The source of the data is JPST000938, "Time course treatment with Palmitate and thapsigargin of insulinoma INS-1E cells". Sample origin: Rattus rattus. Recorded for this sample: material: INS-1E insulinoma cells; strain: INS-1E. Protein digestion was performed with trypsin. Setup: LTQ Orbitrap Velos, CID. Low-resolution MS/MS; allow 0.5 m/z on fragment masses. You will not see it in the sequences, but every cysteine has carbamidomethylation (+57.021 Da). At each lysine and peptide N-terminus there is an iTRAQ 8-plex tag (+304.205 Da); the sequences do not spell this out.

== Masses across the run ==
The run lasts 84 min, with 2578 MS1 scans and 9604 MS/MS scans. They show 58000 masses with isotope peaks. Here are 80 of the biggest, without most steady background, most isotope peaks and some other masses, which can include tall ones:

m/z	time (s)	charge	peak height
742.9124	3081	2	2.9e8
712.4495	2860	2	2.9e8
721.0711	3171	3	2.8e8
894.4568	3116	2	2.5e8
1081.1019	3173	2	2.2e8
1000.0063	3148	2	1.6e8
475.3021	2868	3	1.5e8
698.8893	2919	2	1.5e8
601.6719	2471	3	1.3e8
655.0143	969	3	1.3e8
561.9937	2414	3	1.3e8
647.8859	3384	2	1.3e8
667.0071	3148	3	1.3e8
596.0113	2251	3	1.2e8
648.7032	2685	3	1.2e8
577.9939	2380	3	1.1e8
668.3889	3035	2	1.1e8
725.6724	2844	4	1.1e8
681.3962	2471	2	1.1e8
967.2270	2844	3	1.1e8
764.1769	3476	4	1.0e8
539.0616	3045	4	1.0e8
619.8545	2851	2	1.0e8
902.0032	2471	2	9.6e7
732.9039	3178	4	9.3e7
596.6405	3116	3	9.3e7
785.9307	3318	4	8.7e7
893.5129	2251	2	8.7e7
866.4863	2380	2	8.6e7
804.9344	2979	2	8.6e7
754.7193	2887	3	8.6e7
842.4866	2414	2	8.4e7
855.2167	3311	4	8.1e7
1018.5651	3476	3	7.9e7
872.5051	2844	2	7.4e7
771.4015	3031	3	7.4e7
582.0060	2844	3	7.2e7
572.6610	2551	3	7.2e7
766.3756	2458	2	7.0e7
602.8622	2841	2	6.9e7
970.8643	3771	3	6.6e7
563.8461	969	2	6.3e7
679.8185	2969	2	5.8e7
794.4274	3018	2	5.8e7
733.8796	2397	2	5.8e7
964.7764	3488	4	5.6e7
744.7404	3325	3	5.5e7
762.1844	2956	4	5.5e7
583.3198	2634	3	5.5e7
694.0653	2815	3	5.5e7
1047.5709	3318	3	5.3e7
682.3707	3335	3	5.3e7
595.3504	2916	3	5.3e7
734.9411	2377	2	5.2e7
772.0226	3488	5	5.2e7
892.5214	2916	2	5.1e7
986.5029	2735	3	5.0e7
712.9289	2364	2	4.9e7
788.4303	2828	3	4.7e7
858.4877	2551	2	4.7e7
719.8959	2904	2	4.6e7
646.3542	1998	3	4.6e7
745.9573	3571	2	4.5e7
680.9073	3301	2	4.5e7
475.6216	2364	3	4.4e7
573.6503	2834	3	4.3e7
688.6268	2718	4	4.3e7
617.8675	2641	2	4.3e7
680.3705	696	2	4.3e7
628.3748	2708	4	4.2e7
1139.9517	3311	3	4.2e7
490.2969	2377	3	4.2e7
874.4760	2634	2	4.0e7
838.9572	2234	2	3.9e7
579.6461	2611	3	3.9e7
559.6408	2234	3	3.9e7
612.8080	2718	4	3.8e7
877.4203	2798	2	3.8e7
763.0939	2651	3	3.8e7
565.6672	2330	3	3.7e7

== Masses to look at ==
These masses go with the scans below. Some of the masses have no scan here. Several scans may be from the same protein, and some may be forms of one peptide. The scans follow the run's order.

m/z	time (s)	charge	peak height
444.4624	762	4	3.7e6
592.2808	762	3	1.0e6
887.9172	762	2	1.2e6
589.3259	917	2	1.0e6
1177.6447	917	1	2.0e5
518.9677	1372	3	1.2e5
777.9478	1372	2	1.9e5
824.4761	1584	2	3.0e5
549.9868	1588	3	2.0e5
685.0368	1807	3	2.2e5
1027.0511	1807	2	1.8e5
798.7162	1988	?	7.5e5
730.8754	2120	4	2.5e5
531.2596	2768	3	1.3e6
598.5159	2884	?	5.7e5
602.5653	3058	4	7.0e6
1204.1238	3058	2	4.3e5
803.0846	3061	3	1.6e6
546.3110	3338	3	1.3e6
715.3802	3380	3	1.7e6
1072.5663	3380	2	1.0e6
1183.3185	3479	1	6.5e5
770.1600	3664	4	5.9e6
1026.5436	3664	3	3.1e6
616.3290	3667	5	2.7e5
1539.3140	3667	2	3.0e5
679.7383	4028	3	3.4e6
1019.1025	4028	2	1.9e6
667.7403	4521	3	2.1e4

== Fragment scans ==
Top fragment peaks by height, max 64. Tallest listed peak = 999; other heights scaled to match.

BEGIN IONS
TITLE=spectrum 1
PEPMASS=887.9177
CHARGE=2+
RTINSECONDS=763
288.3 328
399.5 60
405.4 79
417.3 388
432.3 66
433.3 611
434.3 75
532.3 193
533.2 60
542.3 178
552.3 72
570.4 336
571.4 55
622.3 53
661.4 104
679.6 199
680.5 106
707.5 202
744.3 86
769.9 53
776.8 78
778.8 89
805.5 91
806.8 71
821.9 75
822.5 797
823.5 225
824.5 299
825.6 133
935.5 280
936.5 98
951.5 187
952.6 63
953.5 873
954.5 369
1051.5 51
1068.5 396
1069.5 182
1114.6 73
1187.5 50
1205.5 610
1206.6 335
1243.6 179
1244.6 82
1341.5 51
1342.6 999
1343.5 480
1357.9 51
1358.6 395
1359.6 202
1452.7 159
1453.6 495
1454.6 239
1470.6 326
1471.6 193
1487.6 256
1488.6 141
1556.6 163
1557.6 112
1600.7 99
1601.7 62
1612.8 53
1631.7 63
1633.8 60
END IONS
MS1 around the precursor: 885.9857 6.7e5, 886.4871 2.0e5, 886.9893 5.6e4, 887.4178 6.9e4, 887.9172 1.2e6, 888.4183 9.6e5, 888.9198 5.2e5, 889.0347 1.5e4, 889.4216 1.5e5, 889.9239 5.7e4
Peptide call: QHHDEYEDEIR 99%
Labelled peaks:
1342.6  y10
953.5  y7
822.5  b4
433.3  b1
1205.5  y9
1343.5  y10 13C
1068.5  y8
1358.6  b8
417.3  y3
954.5  y7 13C
570.4  b2
1206.6  y9 13C
288.3  y2
824.5  y6
935.5  y7-H2O
1487.6  b9
823.5  b4 13C
1359.6  b8 13C
707.5  b3
532.3  y4
951.5  b5
1069.5  y8 13C
1243.6  b7
542.3  a2
1488.6  b9 13C
825.6  y6 13C
661.4  y5
1600.7  b10
805.5  b4-NH3
744.3  b9(2+)
1244.6  b7 13C
405.4  a1
434.3  b1 13C
1114.6  b6
552.3  b2-H2O
952.6  b5 13C
1601.7  b10 13C
533.2  y4 13C
571.4  b2 13C
622.3  b7(2+)
1051.5  y8-NH3
1341.5  b8-NH3
1187.5  y9-H2O

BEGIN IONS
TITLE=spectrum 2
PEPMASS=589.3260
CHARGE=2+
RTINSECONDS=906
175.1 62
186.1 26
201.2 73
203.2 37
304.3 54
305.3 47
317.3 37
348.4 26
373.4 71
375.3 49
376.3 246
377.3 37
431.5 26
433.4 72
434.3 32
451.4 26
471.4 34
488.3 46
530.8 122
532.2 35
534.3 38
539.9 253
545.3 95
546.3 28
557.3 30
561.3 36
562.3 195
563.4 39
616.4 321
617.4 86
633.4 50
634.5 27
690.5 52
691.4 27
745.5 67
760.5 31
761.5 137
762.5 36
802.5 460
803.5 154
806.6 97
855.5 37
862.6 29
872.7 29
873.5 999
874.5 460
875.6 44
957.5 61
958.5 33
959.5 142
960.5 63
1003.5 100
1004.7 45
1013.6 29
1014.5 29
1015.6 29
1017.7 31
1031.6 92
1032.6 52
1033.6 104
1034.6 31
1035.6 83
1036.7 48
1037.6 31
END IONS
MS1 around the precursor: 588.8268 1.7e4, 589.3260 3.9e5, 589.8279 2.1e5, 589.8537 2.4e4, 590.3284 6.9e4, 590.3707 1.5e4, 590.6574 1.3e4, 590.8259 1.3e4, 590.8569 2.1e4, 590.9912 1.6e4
Peptide call: AGEAGAIER 99%
Labelled peaks:
802.5  y8
616.4  y6
376.3  b1
562.3  b3
803.5  y8 13C
761.5  b6
1003.5  b8
545.3  y5
617.4  y6 13C
433.4  b2
745.5  y7
175.1  y1
304.3  y2
690.5  b5
633.4  b4
488.3  y4
1004.7  b8 13C
563.4  b3 13C
534.3  a3
377.3  b1 13C
762.5  b6 13C
471.4  y4-NH3
546.3  y5 13C
691.4  b5 13C
634.5  b4 13C
348.4  a1

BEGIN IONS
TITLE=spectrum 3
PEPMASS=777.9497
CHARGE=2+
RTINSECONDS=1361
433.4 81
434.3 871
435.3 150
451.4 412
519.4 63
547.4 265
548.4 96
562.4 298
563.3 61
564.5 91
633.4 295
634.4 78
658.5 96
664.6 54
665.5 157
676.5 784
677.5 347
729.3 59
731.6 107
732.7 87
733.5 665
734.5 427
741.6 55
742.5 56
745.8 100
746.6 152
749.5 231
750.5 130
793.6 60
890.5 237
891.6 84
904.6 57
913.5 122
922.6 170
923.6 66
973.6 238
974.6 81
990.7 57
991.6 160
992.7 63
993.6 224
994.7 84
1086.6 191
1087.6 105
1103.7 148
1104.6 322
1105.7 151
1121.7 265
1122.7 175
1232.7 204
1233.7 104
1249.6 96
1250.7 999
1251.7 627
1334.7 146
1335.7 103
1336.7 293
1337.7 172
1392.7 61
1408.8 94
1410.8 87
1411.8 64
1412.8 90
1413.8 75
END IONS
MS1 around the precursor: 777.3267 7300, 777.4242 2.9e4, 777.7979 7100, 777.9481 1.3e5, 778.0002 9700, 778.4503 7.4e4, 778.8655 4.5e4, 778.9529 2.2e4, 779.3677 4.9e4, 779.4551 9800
Peptide call: EQAEQTLK 99%
Labelled peaks:
434.3  b1
451.4  y1
1104.6  b7
562.4  b2
633.4  b3
1121.7  y7
547.4  y2-NH3
973.6  b6-H2O
890.5  b5
993.6  y6
1086.6  b7-H2O
1122.7  y7 13C
922.6  y5
991.6  b6
665.5  y3
1105.7  b7 13C
435.3  b1 13C
1103.7  y7-H2O
548.4  y2-NH3 13C
564.5  y2
994.7  y6 13C
891.6  b5 13C
433.4  y1-H2O
634.4  b3 13C
923.6  y5 13C
992.7  b6 13C
563.3  b2 13C
793.6  y4
904.6  y5-H2O

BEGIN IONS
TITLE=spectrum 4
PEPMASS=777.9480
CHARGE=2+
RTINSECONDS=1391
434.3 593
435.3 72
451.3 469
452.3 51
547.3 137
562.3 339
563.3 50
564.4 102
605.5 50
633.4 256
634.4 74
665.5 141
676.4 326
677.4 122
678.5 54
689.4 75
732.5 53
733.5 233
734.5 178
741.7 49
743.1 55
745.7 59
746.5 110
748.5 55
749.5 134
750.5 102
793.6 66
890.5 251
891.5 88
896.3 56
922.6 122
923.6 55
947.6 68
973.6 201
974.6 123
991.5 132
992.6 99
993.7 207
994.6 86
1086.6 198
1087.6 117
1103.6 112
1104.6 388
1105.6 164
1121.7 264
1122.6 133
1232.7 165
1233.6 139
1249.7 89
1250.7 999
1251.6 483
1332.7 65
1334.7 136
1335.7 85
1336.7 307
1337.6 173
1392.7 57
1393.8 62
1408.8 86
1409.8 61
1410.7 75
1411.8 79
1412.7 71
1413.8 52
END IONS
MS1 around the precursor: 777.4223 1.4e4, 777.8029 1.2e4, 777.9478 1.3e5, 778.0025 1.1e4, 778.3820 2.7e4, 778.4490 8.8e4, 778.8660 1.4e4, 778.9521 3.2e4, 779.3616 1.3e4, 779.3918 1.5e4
Same precursor as scan 3 and at about the same time. Recurring here: scan 3's b7, y1, y2, y3, y4, y5, y6 and y7.
Peptide call: EQAEQTLK 99%
Labelled peaks:
434.3  b1
451.3  y1
1104.6  b7
562.3  b2
1121.7  y7
633.4  b3
890.5  b5
993.7  y6
973.6  b6-H2O
1086.6  b7-H2O
1105.6  b7 13C
665.5  y3
1122.6  y7 13C
991.5  b6
974.6  b6-H2O 13C
922.6  y5
1103.6  y7-H2O
564.4  y2
992.6  b6 13C
891.5  b5 13C
994.6  y6 13C
634.4  b3 13C
435.3  b1 13C
793.6  y4
923.6  y5 13C
452.3  y1 13C
563.3  b2 13C
605.5  a3

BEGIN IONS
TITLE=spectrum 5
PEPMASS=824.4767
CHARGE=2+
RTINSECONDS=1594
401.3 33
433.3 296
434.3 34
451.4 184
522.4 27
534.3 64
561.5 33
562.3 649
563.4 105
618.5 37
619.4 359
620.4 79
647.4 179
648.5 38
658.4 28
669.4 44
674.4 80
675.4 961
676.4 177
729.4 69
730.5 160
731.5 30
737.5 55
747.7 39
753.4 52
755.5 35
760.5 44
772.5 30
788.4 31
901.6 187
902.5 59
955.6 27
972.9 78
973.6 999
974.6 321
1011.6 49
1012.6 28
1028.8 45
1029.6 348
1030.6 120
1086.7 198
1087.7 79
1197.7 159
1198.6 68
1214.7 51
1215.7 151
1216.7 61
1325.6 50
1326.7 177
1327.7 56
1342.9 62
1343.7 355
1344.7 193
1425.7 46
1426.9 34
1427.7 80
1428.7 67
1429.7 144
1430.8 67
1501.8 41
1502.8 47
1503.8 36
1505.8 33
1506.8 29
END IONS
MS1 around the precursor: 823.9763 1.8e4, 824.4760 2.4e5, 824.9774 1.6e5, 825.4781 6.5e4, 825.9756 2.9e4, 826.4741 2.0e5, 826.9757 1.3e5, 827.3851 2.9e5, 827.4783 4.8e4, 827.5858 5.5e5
Peptide call: QELPEQPAK 99%
Labelled peaks:
973.6  y6
675.4  b3
562.3  b2
619.4  y3
1029.6  b6
974.6  y6 13C
433.3  b1
1086.7  y7
901.6  b5
451.4  y1
647.4  a3
676.4  b3 13C
730.5  y4-NH3
1197.7  b8
1215.7  y8
1030.6  b6 13C
563.4  b2 13C
620.4  y3 13C
1087.7  y7 13C
534.3  a2
1216.7  y8 13C
902.5  b5 13C
1011.6  b6-H2O
755.5  b4-NH3
731.5  y4-NH3 13C
772.5  b4
658.4  b3-NH3
955.6  y6-H2O
522.4  y2

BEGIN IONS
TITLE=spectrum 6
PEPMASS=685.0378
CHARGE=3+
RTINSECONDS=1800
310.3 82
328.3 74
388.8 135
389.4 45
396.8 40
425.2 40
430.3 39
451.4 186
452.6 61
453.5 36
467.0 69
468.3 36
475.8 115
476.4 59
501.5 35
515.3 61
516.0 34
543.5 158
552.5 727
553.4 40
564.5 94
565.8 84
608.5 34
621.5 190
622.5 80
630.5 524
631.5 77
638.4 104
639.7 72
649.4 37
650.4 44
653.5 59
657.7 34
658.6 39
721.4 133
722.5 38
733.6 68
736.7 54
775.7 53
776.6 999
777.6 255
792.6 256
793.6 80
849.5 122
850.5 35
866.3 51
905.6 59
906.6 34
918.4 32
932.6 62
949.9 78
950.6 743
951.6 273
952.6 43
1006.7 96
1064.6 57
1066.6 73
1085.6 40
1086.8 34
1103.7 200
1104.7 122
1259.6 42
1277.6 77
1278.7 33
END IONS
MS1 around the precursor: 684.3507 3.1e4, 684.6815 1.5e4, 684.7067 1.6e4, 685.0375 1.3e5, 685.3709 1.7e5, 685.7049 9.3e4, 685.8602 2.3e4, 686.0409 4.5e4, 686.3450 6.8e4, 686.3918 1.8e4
Peptide call: SGNSAAGTPTEPDLK 99%
Labelled peaks:
776.6  y4
950.6  b8
552.5  y7(2+)
630.5  b11-H2O(2+)
951.6  b8 13C
792.6  b6
777.6  y4 13C
1103.7  y7
451.4  y1
543.5  y7-H2O(2+)
388.8  y4(2+)
721.4  b5
849.5  b7
1104.7  y7 13C
475.8  b8(2+)
1006.7  y6
564.5  y2
565.8  b10-H2O(2+)
793.6  b6 13C
1277.6  b11
932.6  b8-H2O
452.6  y1 13C
905.6  y5
650.4  b4
722.5  b5 13C
850.5  b7 13C
906.6  y5 13C
1278.7  b11 13C

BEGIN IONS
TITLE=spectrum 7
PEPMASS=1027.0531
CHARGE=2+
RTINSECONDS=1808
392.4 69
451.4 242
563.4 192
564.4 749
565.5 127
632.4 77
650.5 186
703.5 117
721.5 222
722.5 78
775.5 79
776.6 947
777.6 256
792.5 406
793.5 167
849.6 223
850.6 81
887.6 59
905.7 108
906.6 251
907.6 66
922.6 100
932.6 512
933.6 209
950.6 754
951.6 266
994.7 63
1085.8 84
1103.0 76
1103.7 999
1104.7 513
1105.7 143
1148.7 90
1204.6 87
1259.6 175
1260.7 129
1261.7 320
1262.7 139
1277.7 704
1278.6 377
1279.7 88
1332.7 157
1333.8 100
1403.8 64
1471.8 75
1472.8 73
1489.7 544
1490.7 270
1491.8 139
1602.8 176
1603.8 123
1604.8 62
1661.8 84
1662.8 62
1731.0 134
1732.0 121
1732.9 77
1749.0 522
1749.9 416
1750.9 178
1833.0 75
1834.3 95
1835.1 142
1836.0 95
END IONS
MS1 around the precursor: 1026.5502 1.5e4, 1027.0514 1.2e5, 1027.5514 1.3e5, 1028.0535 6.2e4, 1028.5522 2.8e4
Same neutral mass as scan 6, in a different charge state and at about the same time. Recurring here: that scan's b7, b8, b11, y1, y2, y4, y5 and y7.
Peptide call: SGNSAAGTPTEPDLK 99%
Labelled peaks:
1103.7  y7
776.6  y4
950.6  b8
564.4  y2
1277.7  b11
1489.7  b13
1104.7  y7 13C
932.6  b8-H2O
792.5  b6
1278.6  b11 13C
1261.7  y9
1490.7  b13 13C
951.6  b8 13C
777.6  y4 13C
451.4  y1
849.6  b7
721.5  b5
933.6  b8-H2O 13C
563.4  b3
650.5  b4
1602.8  b14
1259.6  b11-H2O
793.5  b6 13C
1332.7  y10
1262.7  y9 13C
565.5  y2 13C
1603.8  b14 13C
703.5  b5-H2O
905.7  y5
1333.8  y10 13C
1148.7  b10
1085.8  y7-H2O
1661.8  y14
850.6  b7 13C
775.5  b6-NH3
722.5  b5 13C
632.4  b4-H2O
1471.8  b13-H2O
392.4  b1
1403.8  y11
1662.8  y14 13C
887.6  y5-H2O

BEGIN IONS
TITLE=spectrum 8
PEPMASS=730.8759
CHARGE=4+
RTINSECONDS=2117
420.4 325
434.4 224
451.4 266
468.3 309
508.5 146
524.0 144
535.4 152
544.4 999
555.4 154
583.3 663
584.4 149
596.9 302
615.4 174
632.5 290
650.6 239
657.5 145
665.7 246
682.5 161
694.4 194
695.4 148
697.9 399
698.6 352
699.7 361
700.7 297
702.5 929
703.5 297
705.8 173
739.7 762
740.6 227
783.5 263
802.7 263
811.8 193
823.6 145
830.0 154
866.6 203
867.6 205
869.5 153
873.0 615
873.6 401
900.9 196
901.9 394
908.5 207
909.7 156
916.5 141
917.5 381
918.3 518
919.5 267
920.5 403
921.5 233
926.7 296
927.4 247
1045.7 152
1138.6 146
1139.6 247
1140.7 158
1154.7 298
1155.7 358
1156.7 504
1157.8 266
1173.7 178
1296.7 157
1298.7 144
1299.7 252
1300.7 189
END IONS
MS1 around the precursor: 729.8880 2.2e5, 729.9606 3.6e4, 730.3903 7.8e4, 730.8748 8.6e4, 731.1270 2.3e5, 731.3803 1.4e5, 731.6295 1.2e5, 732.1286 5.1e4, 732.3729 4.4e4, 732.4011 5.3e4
Peptide call: ETARPGFEAVDGSPDTYKSER 99%
Labelled peaks:
544.4  y6(2+)
739.7  b11(2+)
917.5  b15(2+)
596.9  b8(2+)
632.5  b9(2+)
1299.7  y8
650.6  y8(2+)
434.4  b1
908.5  b15-H2O(2+)
811.8  b13(2+)
1300.7  y8 13C
1045.7  b7-H2O
535.4  b2
823.6  y4
916.5  b6

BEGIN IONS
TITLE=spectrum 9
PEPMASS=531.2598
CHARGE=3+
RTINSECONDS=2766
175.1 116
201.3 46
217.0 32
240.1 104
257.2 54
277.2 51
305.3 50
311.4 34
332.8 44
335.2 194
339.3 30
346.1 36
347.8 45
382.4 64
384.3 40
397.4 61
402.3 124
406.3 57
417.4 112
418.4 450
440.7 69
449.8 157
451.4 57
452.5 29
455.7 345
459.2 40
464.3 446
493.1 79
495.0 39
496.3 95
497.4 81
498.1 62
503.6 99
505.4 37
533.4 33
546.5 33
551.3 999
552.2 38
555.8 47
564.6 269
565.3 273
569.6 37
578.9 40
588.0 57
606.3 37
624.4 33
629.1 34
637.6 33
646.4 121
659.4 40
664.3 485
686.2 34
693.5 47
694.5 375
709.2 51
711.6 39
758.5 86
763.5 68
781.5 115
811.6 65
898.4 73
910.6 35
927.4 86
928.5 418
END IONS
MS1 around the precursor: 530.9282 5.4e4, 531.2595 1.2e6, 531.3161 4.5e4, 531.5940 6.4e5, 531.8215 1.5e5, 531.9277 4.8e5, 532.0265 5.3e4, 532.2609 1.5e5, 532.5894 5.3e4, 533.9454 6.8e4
Peptide call: LFESM[+15.9949]LSECR 99%
Labelled peaks:
551.3  y4
664.3  y5
418.4  b1
464.3  y3
928.5  b5
694.5  b3
455.7  b5-H2O(2+)
564.6  b7(2+)
335.2  y2
449.8  y7(2+)
175.1  y1
781.5  b4
898.4  y7
763.5  b4-H2O
588.0  y9(2+)
406.3  y6(2+)
332.8  y5(2+)
552.2  y4 13C

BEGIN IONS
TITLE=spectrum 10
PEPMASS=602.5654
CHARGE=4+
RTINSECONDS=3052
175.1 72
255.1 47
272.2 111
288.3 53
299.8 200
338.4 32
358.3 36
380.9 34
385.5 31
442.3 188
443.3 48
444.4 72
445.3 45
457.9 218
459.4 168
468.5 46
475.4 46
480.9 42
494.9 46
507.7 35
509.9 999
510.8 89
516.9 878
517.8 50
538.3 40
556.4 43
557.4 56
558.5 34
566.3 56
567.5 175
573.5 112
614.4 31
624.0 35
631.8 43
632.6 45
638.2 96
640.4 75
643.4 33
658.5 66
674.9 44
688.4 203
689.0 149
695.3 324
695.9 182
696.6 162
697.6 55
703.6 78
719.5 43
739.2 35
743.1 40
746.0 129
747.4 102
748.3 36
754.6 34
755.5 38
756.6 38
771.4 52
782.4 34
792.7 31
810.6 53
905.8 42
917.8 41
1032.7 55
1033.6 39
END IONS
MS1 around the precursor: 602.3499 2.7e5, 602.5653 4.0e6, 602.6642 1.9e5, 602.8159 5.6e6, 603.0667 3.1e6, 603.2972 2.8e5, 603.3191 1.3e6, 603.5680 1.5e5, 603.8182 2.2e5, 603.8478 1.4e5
Peptide call: RLTLEDLEDSW[+31.9898]DRGIPR 85%
Labelled peaks:
509.9  y8(2+)
516.9  b6(2+)
695.3  b9(2+)
688.4  y11(2+)
299.8  y5(2+)
442.3  y4
567.5  y9(2+)
459.4  b5(2+) or y11(3+)
746.0  y12(2+)
573.5  b7(2+)
272.2  y2
638.2  b8(2+)
175.1  y1
557.4  b2-NH3
1032.7  b6
810.6  y13(2+)
443.3  y4 13C
1033.6  b6 13C

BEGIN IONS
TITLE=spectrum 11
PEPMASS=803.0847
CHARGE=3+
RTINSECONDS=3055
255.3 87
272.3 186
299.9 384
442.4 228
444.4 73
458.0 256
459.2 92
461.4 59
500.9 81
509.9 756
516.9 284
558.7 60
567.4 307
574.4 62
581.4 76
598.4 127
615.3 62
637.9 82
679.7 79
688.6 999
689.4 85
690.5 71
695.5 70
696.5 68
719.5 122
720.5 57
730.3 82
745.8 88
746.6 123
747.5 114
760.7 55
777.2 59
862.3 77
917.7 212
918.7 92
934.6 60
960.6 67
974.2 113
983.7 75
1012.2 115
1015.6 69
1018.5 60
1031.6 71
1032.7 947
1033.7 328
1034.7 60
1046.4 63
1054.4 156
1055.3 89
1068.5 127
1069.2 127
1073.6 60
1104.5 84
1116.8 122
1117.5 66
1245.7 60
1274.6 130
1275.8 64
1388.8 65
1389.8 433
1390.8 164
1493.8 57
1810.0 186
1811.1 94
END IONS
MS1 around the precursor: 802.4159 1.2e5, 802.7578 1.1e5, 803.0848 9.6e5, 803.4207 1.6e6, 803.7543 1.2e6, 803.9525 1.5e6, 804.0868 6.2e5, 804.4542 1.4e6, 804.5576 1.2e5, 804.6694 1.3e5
The same neutral mass as scan 10, in a different charge state and at about the same time. Shared peaks include that scan's b6(2+), b8(2+), y2, y4, y5(2+), y8(2+), y9(2+) and y11(2+).
Peptide call: RLTLEDLEDSW[+31.9898]DRGIPR 90%
Labelled peaks:
688.6  y11(2+)
1032.7  b6
509.9  y8(2+)
1389.8  b9
299.9  y5(2+)
1033.7  b6 13C
567.4  y9(2+)
516.9  b6(2+)
442.4  y4
917.7  b5 or y15(2+)
1810.0  b12
272.3  y2
1390.8  b9 13C
598.4  y5
1068.5  b15(2+)
1012.2  b14(2+)
974.2  y16(2+)
1811.1  b12 13C
459.2  b5(2+) or y11(3+)
255.3  y2-NH3
730.3  b10-H2O(2+) or b10-NH3(2+)
637.9  b8(2+)
500.9  y8-H2O(2+)
581.4  y5-NH3
983.7  b13(2+)
1015.6  b6-NH3
574.4  b2
1245.7  y10-NH3
1018.5  y8
461.4  b1
760.7  a4

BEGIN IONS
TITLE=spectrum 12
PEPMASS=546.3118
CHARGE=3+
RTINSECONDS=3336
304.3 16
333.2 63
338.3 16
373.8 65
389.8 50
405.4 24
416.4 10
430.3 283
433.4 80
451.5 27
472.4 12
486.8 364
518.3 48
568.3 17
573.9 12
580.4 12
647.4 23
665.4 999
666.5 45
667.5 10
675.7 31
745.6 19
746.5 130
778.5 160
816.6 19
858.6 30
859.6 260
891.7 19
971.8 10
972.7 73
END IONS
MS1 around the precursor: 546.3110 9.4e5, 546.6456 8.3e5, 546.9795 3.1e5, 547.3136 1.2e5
Peptide call: GALEALLPYTER 99%
Labelled peaks:
665.4  y5
486.8  b7(2+)
430.3  b6(2+)
859.6  b6
778.5  y6
746.5  b5
433.4  b2
972.7  b7
333.2  y5(2+)
389.8  y6(2+)
666.5  y5 13C
675.7  b4
891.7  y7
568.3  y4
304.3  y2

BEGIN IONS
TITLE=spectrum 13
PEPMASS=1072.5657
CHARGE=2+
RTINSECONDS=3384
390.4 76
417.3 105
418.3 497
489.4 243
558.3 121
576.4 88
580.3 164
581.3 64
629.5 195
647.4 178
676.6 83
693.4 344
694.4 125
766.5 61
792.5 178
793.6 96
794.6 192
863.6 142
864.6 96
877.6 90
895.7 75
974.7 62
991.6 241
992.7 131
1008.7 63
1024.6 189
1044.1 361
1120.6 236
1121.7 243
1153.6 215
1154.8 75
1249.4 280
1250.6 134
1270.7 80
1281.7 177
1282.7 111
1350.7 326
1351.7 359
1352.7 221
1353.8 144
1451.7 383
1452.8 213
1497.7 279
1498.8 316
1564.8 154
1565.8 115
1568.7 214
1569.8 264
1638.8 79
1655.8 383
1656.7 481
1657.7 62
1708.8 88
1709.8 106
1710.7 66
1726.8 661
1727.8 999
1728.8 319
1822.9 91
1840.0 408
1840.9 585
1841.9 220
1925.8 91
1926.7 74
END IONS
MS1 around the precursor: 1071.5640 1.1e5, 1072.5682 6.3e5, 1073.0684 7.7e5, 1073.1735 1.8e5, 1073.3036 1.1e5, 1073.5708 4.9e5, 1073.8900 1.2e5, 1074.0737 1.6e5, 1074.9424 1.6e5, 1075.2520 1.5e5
Peptide call: LASAFTEEQAVLYNQR 99%
Labelled peaks:
1727.8  b13
1726.8  y15
418.3  b1
1656.7  y14 13C
1655.8  y14
1451.7  b11
693.4  y5
1350.7  y11
1728.8  b13 13C
1498.8  y12 13C
1497.7  y12
489.4  b2
991.6  y8
1120.6  y9
1352.7  b10
1153.6  b8
1568.7  y13
1452.8  b11 13C
629.5  b4-H2O
794.6  b5
1024.6  b7
792.5  y6
647.4  b4
1281.7  b9
580.3  y4
1564.8  b12
1353.8  b10 13C
863.6  y7
992.7  y8 13C
694.4  y5 13C
558.3  b3-H2O
1565.8  b12 13C
1282.7  b9 13C
1709.8  y15-NH3 or b13-H2O
417.3  y3
864.6  y7 13C
793.6  y6 13C
877.6  b6-H2O
1708.8  y15-H2O
576.4  b3
1638.8  y14-NH3
390.4  a1
1154.8  b8 13C
895.7  b6
581.3  y4 13C
974.7  y8-NH3
766.5  a5

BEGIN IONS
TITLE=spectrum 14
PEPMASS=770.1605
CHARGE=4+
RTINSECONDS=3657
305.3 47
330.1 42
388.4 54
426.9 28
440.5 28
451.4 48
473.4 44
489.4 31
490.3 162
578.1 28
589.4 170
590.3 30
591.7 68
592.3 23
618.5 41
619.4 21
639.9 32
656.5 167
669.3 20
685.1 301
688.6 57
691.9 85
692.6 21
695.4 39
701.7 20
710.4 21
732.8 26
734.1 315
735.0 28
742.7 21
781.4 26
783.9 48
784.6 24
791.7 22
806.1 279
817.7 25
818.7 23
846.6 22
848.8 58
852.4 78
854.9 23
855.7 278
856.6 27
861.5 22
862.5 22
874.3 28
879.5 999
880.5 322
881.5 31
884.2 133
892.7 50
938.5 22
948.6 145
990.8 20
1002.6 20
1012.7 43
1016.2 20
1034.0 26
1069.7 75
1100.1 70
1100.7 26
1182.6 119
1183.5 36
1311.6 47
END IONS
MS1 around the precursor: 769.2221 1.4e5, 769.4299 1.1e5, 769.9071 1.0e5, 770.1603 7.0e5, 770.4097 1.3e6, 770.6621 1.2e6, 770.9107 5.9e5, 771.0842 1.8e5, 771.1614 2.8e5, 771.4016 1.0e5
Peptide call: ALEYACGIEAEVVGKPSPEFFR 99%
Labelled peaks:
879.5  y7
880.5  y7 13C
685.1  y9(2+)
806.1  b12(2+)
855.7  b13(2+)
656.5  y8(2+) or b9(2+)
948.6  y14(2+)
884.2  y13(2+) or b14(2+)
1182.6  b8
691.9  b10(2+)
852.4  b5
1069.7  b7
1100.1  b15(2+)
783.9  y11(2+)
1012.7  b6
618.5  b3
695.4  y5
1183.5  b8 13C
489.4  b2
781.4  b4
861.5  y7-H2O
619.4  b3 13C

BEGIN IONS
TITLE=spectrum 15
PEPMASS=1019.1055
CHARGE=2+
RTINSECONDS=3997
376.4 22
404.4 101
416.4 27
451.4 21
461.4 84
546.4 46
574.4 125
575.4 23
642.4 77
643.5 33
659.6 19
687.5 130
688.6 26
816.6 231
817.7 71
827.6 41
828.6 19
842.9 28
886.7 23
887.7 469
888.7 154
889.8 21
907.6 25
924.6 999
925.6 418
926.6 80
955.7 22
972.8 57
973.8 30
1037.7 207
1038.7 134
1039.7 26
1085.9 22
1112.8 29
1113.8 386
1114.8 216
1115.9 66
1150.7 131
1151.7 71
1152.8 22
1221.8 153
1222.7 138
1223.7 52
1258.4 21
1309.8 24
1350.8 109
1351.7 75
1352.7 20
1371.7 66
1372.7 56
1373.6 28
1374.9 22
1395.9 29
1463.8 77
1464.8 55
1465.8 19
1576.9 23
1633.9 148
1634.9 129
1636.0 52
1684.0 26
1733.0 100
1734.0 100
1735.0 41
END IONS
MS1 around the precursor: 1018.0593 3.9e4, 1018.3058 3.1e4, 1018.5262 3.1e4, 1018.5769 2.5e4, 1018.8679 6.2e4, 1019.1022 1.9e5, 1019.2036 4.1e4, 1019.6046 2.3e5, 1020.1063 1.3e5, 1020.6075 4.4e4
Peptide call: VGLLEALLPGQPEAVAR 99%
Labelled peaks:
924.6  y9
887.7  b6
925.6  y9 13C
1113.8  b8
816.6  b5
1114.8  b8 13C
1037.7  y10
888.7  b6 13C
1221.8  y12
1633.9  y16
1222.7  y12 13C
1038.7  y10 13C
1150.7  y11
687.5  b4
1634.9  y16 13C
574.4  b3
1350.8  y13
404.4  b1
461.4  b2
1463.8  y14
642.4  y6
1351.7  y13 13C
1151.7  y11 13C
972.8  a7
1464.8  y14 13C
546.4  a3
827.6  y8
643.5  y6 13C
1395.9  b11
416.4  y4
688.6  b4 13C
907.6  y9-NH3
1576.9  y15
575.4  b3 13C
376.4  a1
828.6  y8 13C
659.6  a4

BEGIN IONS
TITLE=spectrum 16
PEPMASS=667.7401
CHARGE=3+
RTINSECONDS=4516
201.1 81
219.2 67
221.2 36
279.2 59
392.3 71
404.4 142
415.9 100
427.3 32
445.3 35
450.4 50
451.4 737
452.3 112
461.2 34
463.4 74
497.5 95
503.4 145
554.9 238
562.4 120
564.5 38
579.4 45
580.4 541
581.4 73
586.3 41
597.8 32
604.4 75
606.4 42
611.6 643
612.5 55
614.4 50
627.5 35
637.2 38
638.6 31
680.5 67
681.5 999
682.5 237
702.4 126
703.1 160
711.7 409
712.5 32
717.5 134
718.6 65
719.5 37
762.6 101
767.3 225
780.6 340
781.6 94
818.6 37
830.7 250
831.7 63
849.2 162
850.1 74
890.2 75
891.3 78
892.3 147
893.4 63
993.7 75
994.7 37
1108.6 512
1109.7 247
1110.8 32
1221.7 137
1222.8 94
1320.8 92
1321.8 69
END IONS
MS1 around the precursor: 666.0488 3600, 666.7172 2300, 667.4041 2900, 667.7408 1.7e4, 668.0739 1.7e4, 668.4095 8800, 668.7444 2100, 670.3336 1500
Peptide call: VVTLLYDLVTEK 99%
Labelled peaks:
681.5  y3
451.4  y1
611.6  b8(2+)
580.4  y2
1108.6  b7
711.7  b10(2+)
780.6  y4
830.7  b5
1109.7  b7 13C
554.9  b7(2+)
682.5  y3 13C
767.3  b11-H2O(2+)
503.4  b2
404.4  b1
1221.7  b8
717.5  b4
702.4  b10-H2O(2+)
562.4  y2-H2O
452.3  y1 13C
762.6  y4-H2O
415.9  b5(2+)
497.5  b6(2+)
1222.8  b8 13C
781.6  y4 13C
1320.8  b9
604.4  b3
993.7  b6
581.4  y2 13C
1321.8  b9 13C
718.6  b4 13C
831.7  b5 13C
994.7  b6 13C

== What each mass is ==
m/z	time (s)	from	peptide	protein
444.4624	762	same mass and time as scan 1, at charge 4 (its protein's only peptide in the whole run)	QHHDEYEDEIR	Cpd (rests on one peptide)
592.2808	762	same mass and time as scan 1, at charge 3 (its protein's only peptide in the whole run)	QHHDEYEDEIR	Cpd (rests on one peptide)
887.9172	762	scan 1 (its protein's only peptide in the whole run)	QHHDEYEDEIR	Cpd (rests on one peptide)
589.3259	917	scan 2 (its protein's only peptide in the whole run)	AGEAGAIER	Ric8b (rests on one peptide)
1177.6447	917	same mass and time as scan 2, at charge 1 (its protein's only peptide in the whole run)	AGEAGAIER	Ric8b (rests on one peptide)
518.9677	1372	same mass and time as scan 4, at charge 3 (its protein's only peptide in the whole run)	EQAEQTLK	Dach1 (rests on one peptide)
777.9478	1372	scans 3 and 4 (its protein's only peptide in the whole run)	EQAEQTLK	Dach1 (rests on one peptide)
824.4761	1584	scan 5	QELPEQPAK	Nop2
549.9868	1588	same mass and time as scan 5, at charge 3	QELPEQPAK	Nop2
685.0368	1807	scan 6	SGNSAAGTPTEPDLK	Nop2
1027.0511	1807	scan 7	SGNSAAGTPTEPDLK	Nop2
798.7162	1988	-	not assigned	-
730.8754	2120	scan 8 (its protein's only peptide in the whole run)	ETARPGFEAVDGSPDTYKSER	Gbf1 (rests on one peptide)
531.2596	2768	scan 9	LFESM[+15.9949]LSECR	Srp68
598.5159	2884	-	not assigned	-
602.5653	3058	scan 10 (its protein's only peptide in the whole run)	RLTLEDLEDSW[+31.9898]DRGIPR	Prpf8 (rests on one peptide)
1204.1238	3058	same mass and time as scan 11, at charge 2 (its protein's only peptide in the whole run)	RLTLEDLEDSW[+31.9898]DRGIPR	Prpf8 (rests on one peptide)
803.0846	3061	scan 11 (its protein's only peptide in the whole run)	RLTLEDLEDSW[+31.9898]DRGIPR	Prpf8 (rests on one peptide)
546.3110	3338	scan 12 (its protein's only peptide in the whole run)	GALEALLPYTER	Tbl3 (rests on one peptide)
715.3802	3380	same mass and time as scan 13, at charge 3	LASAFTEEQAVLYNQR	Srp68
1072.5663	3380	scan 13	LASAFTEEQAVLYNQR	Srp68
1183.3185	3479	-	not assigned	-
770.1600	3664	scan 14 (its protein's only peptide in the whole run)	ALEYACGIEAEVVGKPSPEFFR	Lhpp (rests on one peptide)
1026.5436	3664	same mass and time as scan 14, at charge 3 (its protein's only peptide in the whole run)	ALEYACGIEAEVVGKPSPEFFR	Lhpp (rests on one peptide)
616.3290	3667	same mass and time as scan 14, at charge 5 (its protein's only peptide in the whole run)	ALEYACGIEAEVVGKPSPEFFR	Lhpp (rests on one peptide)
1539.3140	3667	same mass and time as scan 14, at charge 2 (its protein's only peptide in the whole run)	ALEYACGIEAEVVGKPSPEFFR	Lhpp (rests on one peptide)
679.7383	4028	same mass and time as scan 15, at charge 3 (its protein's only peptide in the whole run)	VGLLEALLPGQPEAVAR	Gss (rests on one peptide)
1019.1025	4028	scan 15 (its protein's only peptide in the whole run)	VGLLEALLPGQPEAVAR	Gss (rests on one peptide)
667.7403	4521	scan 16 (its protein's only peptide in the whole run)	VVTLLYDLVTEK	Sil1 (rests on one peptide)

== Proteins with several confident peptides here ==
- Scans 5, 6 and 7: 2 peptides of Nucleolar protein 1 (Nop2, D4ACW1, Rattus norvegicus). These scans cover residues 580-594 and 722-730 of its 776 residues.
- Scans 9 and 13: 2 peptides of Signal recognition particle subunit SRP68 (Srp68, A0A8I6G2B2, Rattus norvegicus). These scans cover residues 288-303 and 403-412 of its 693 residues.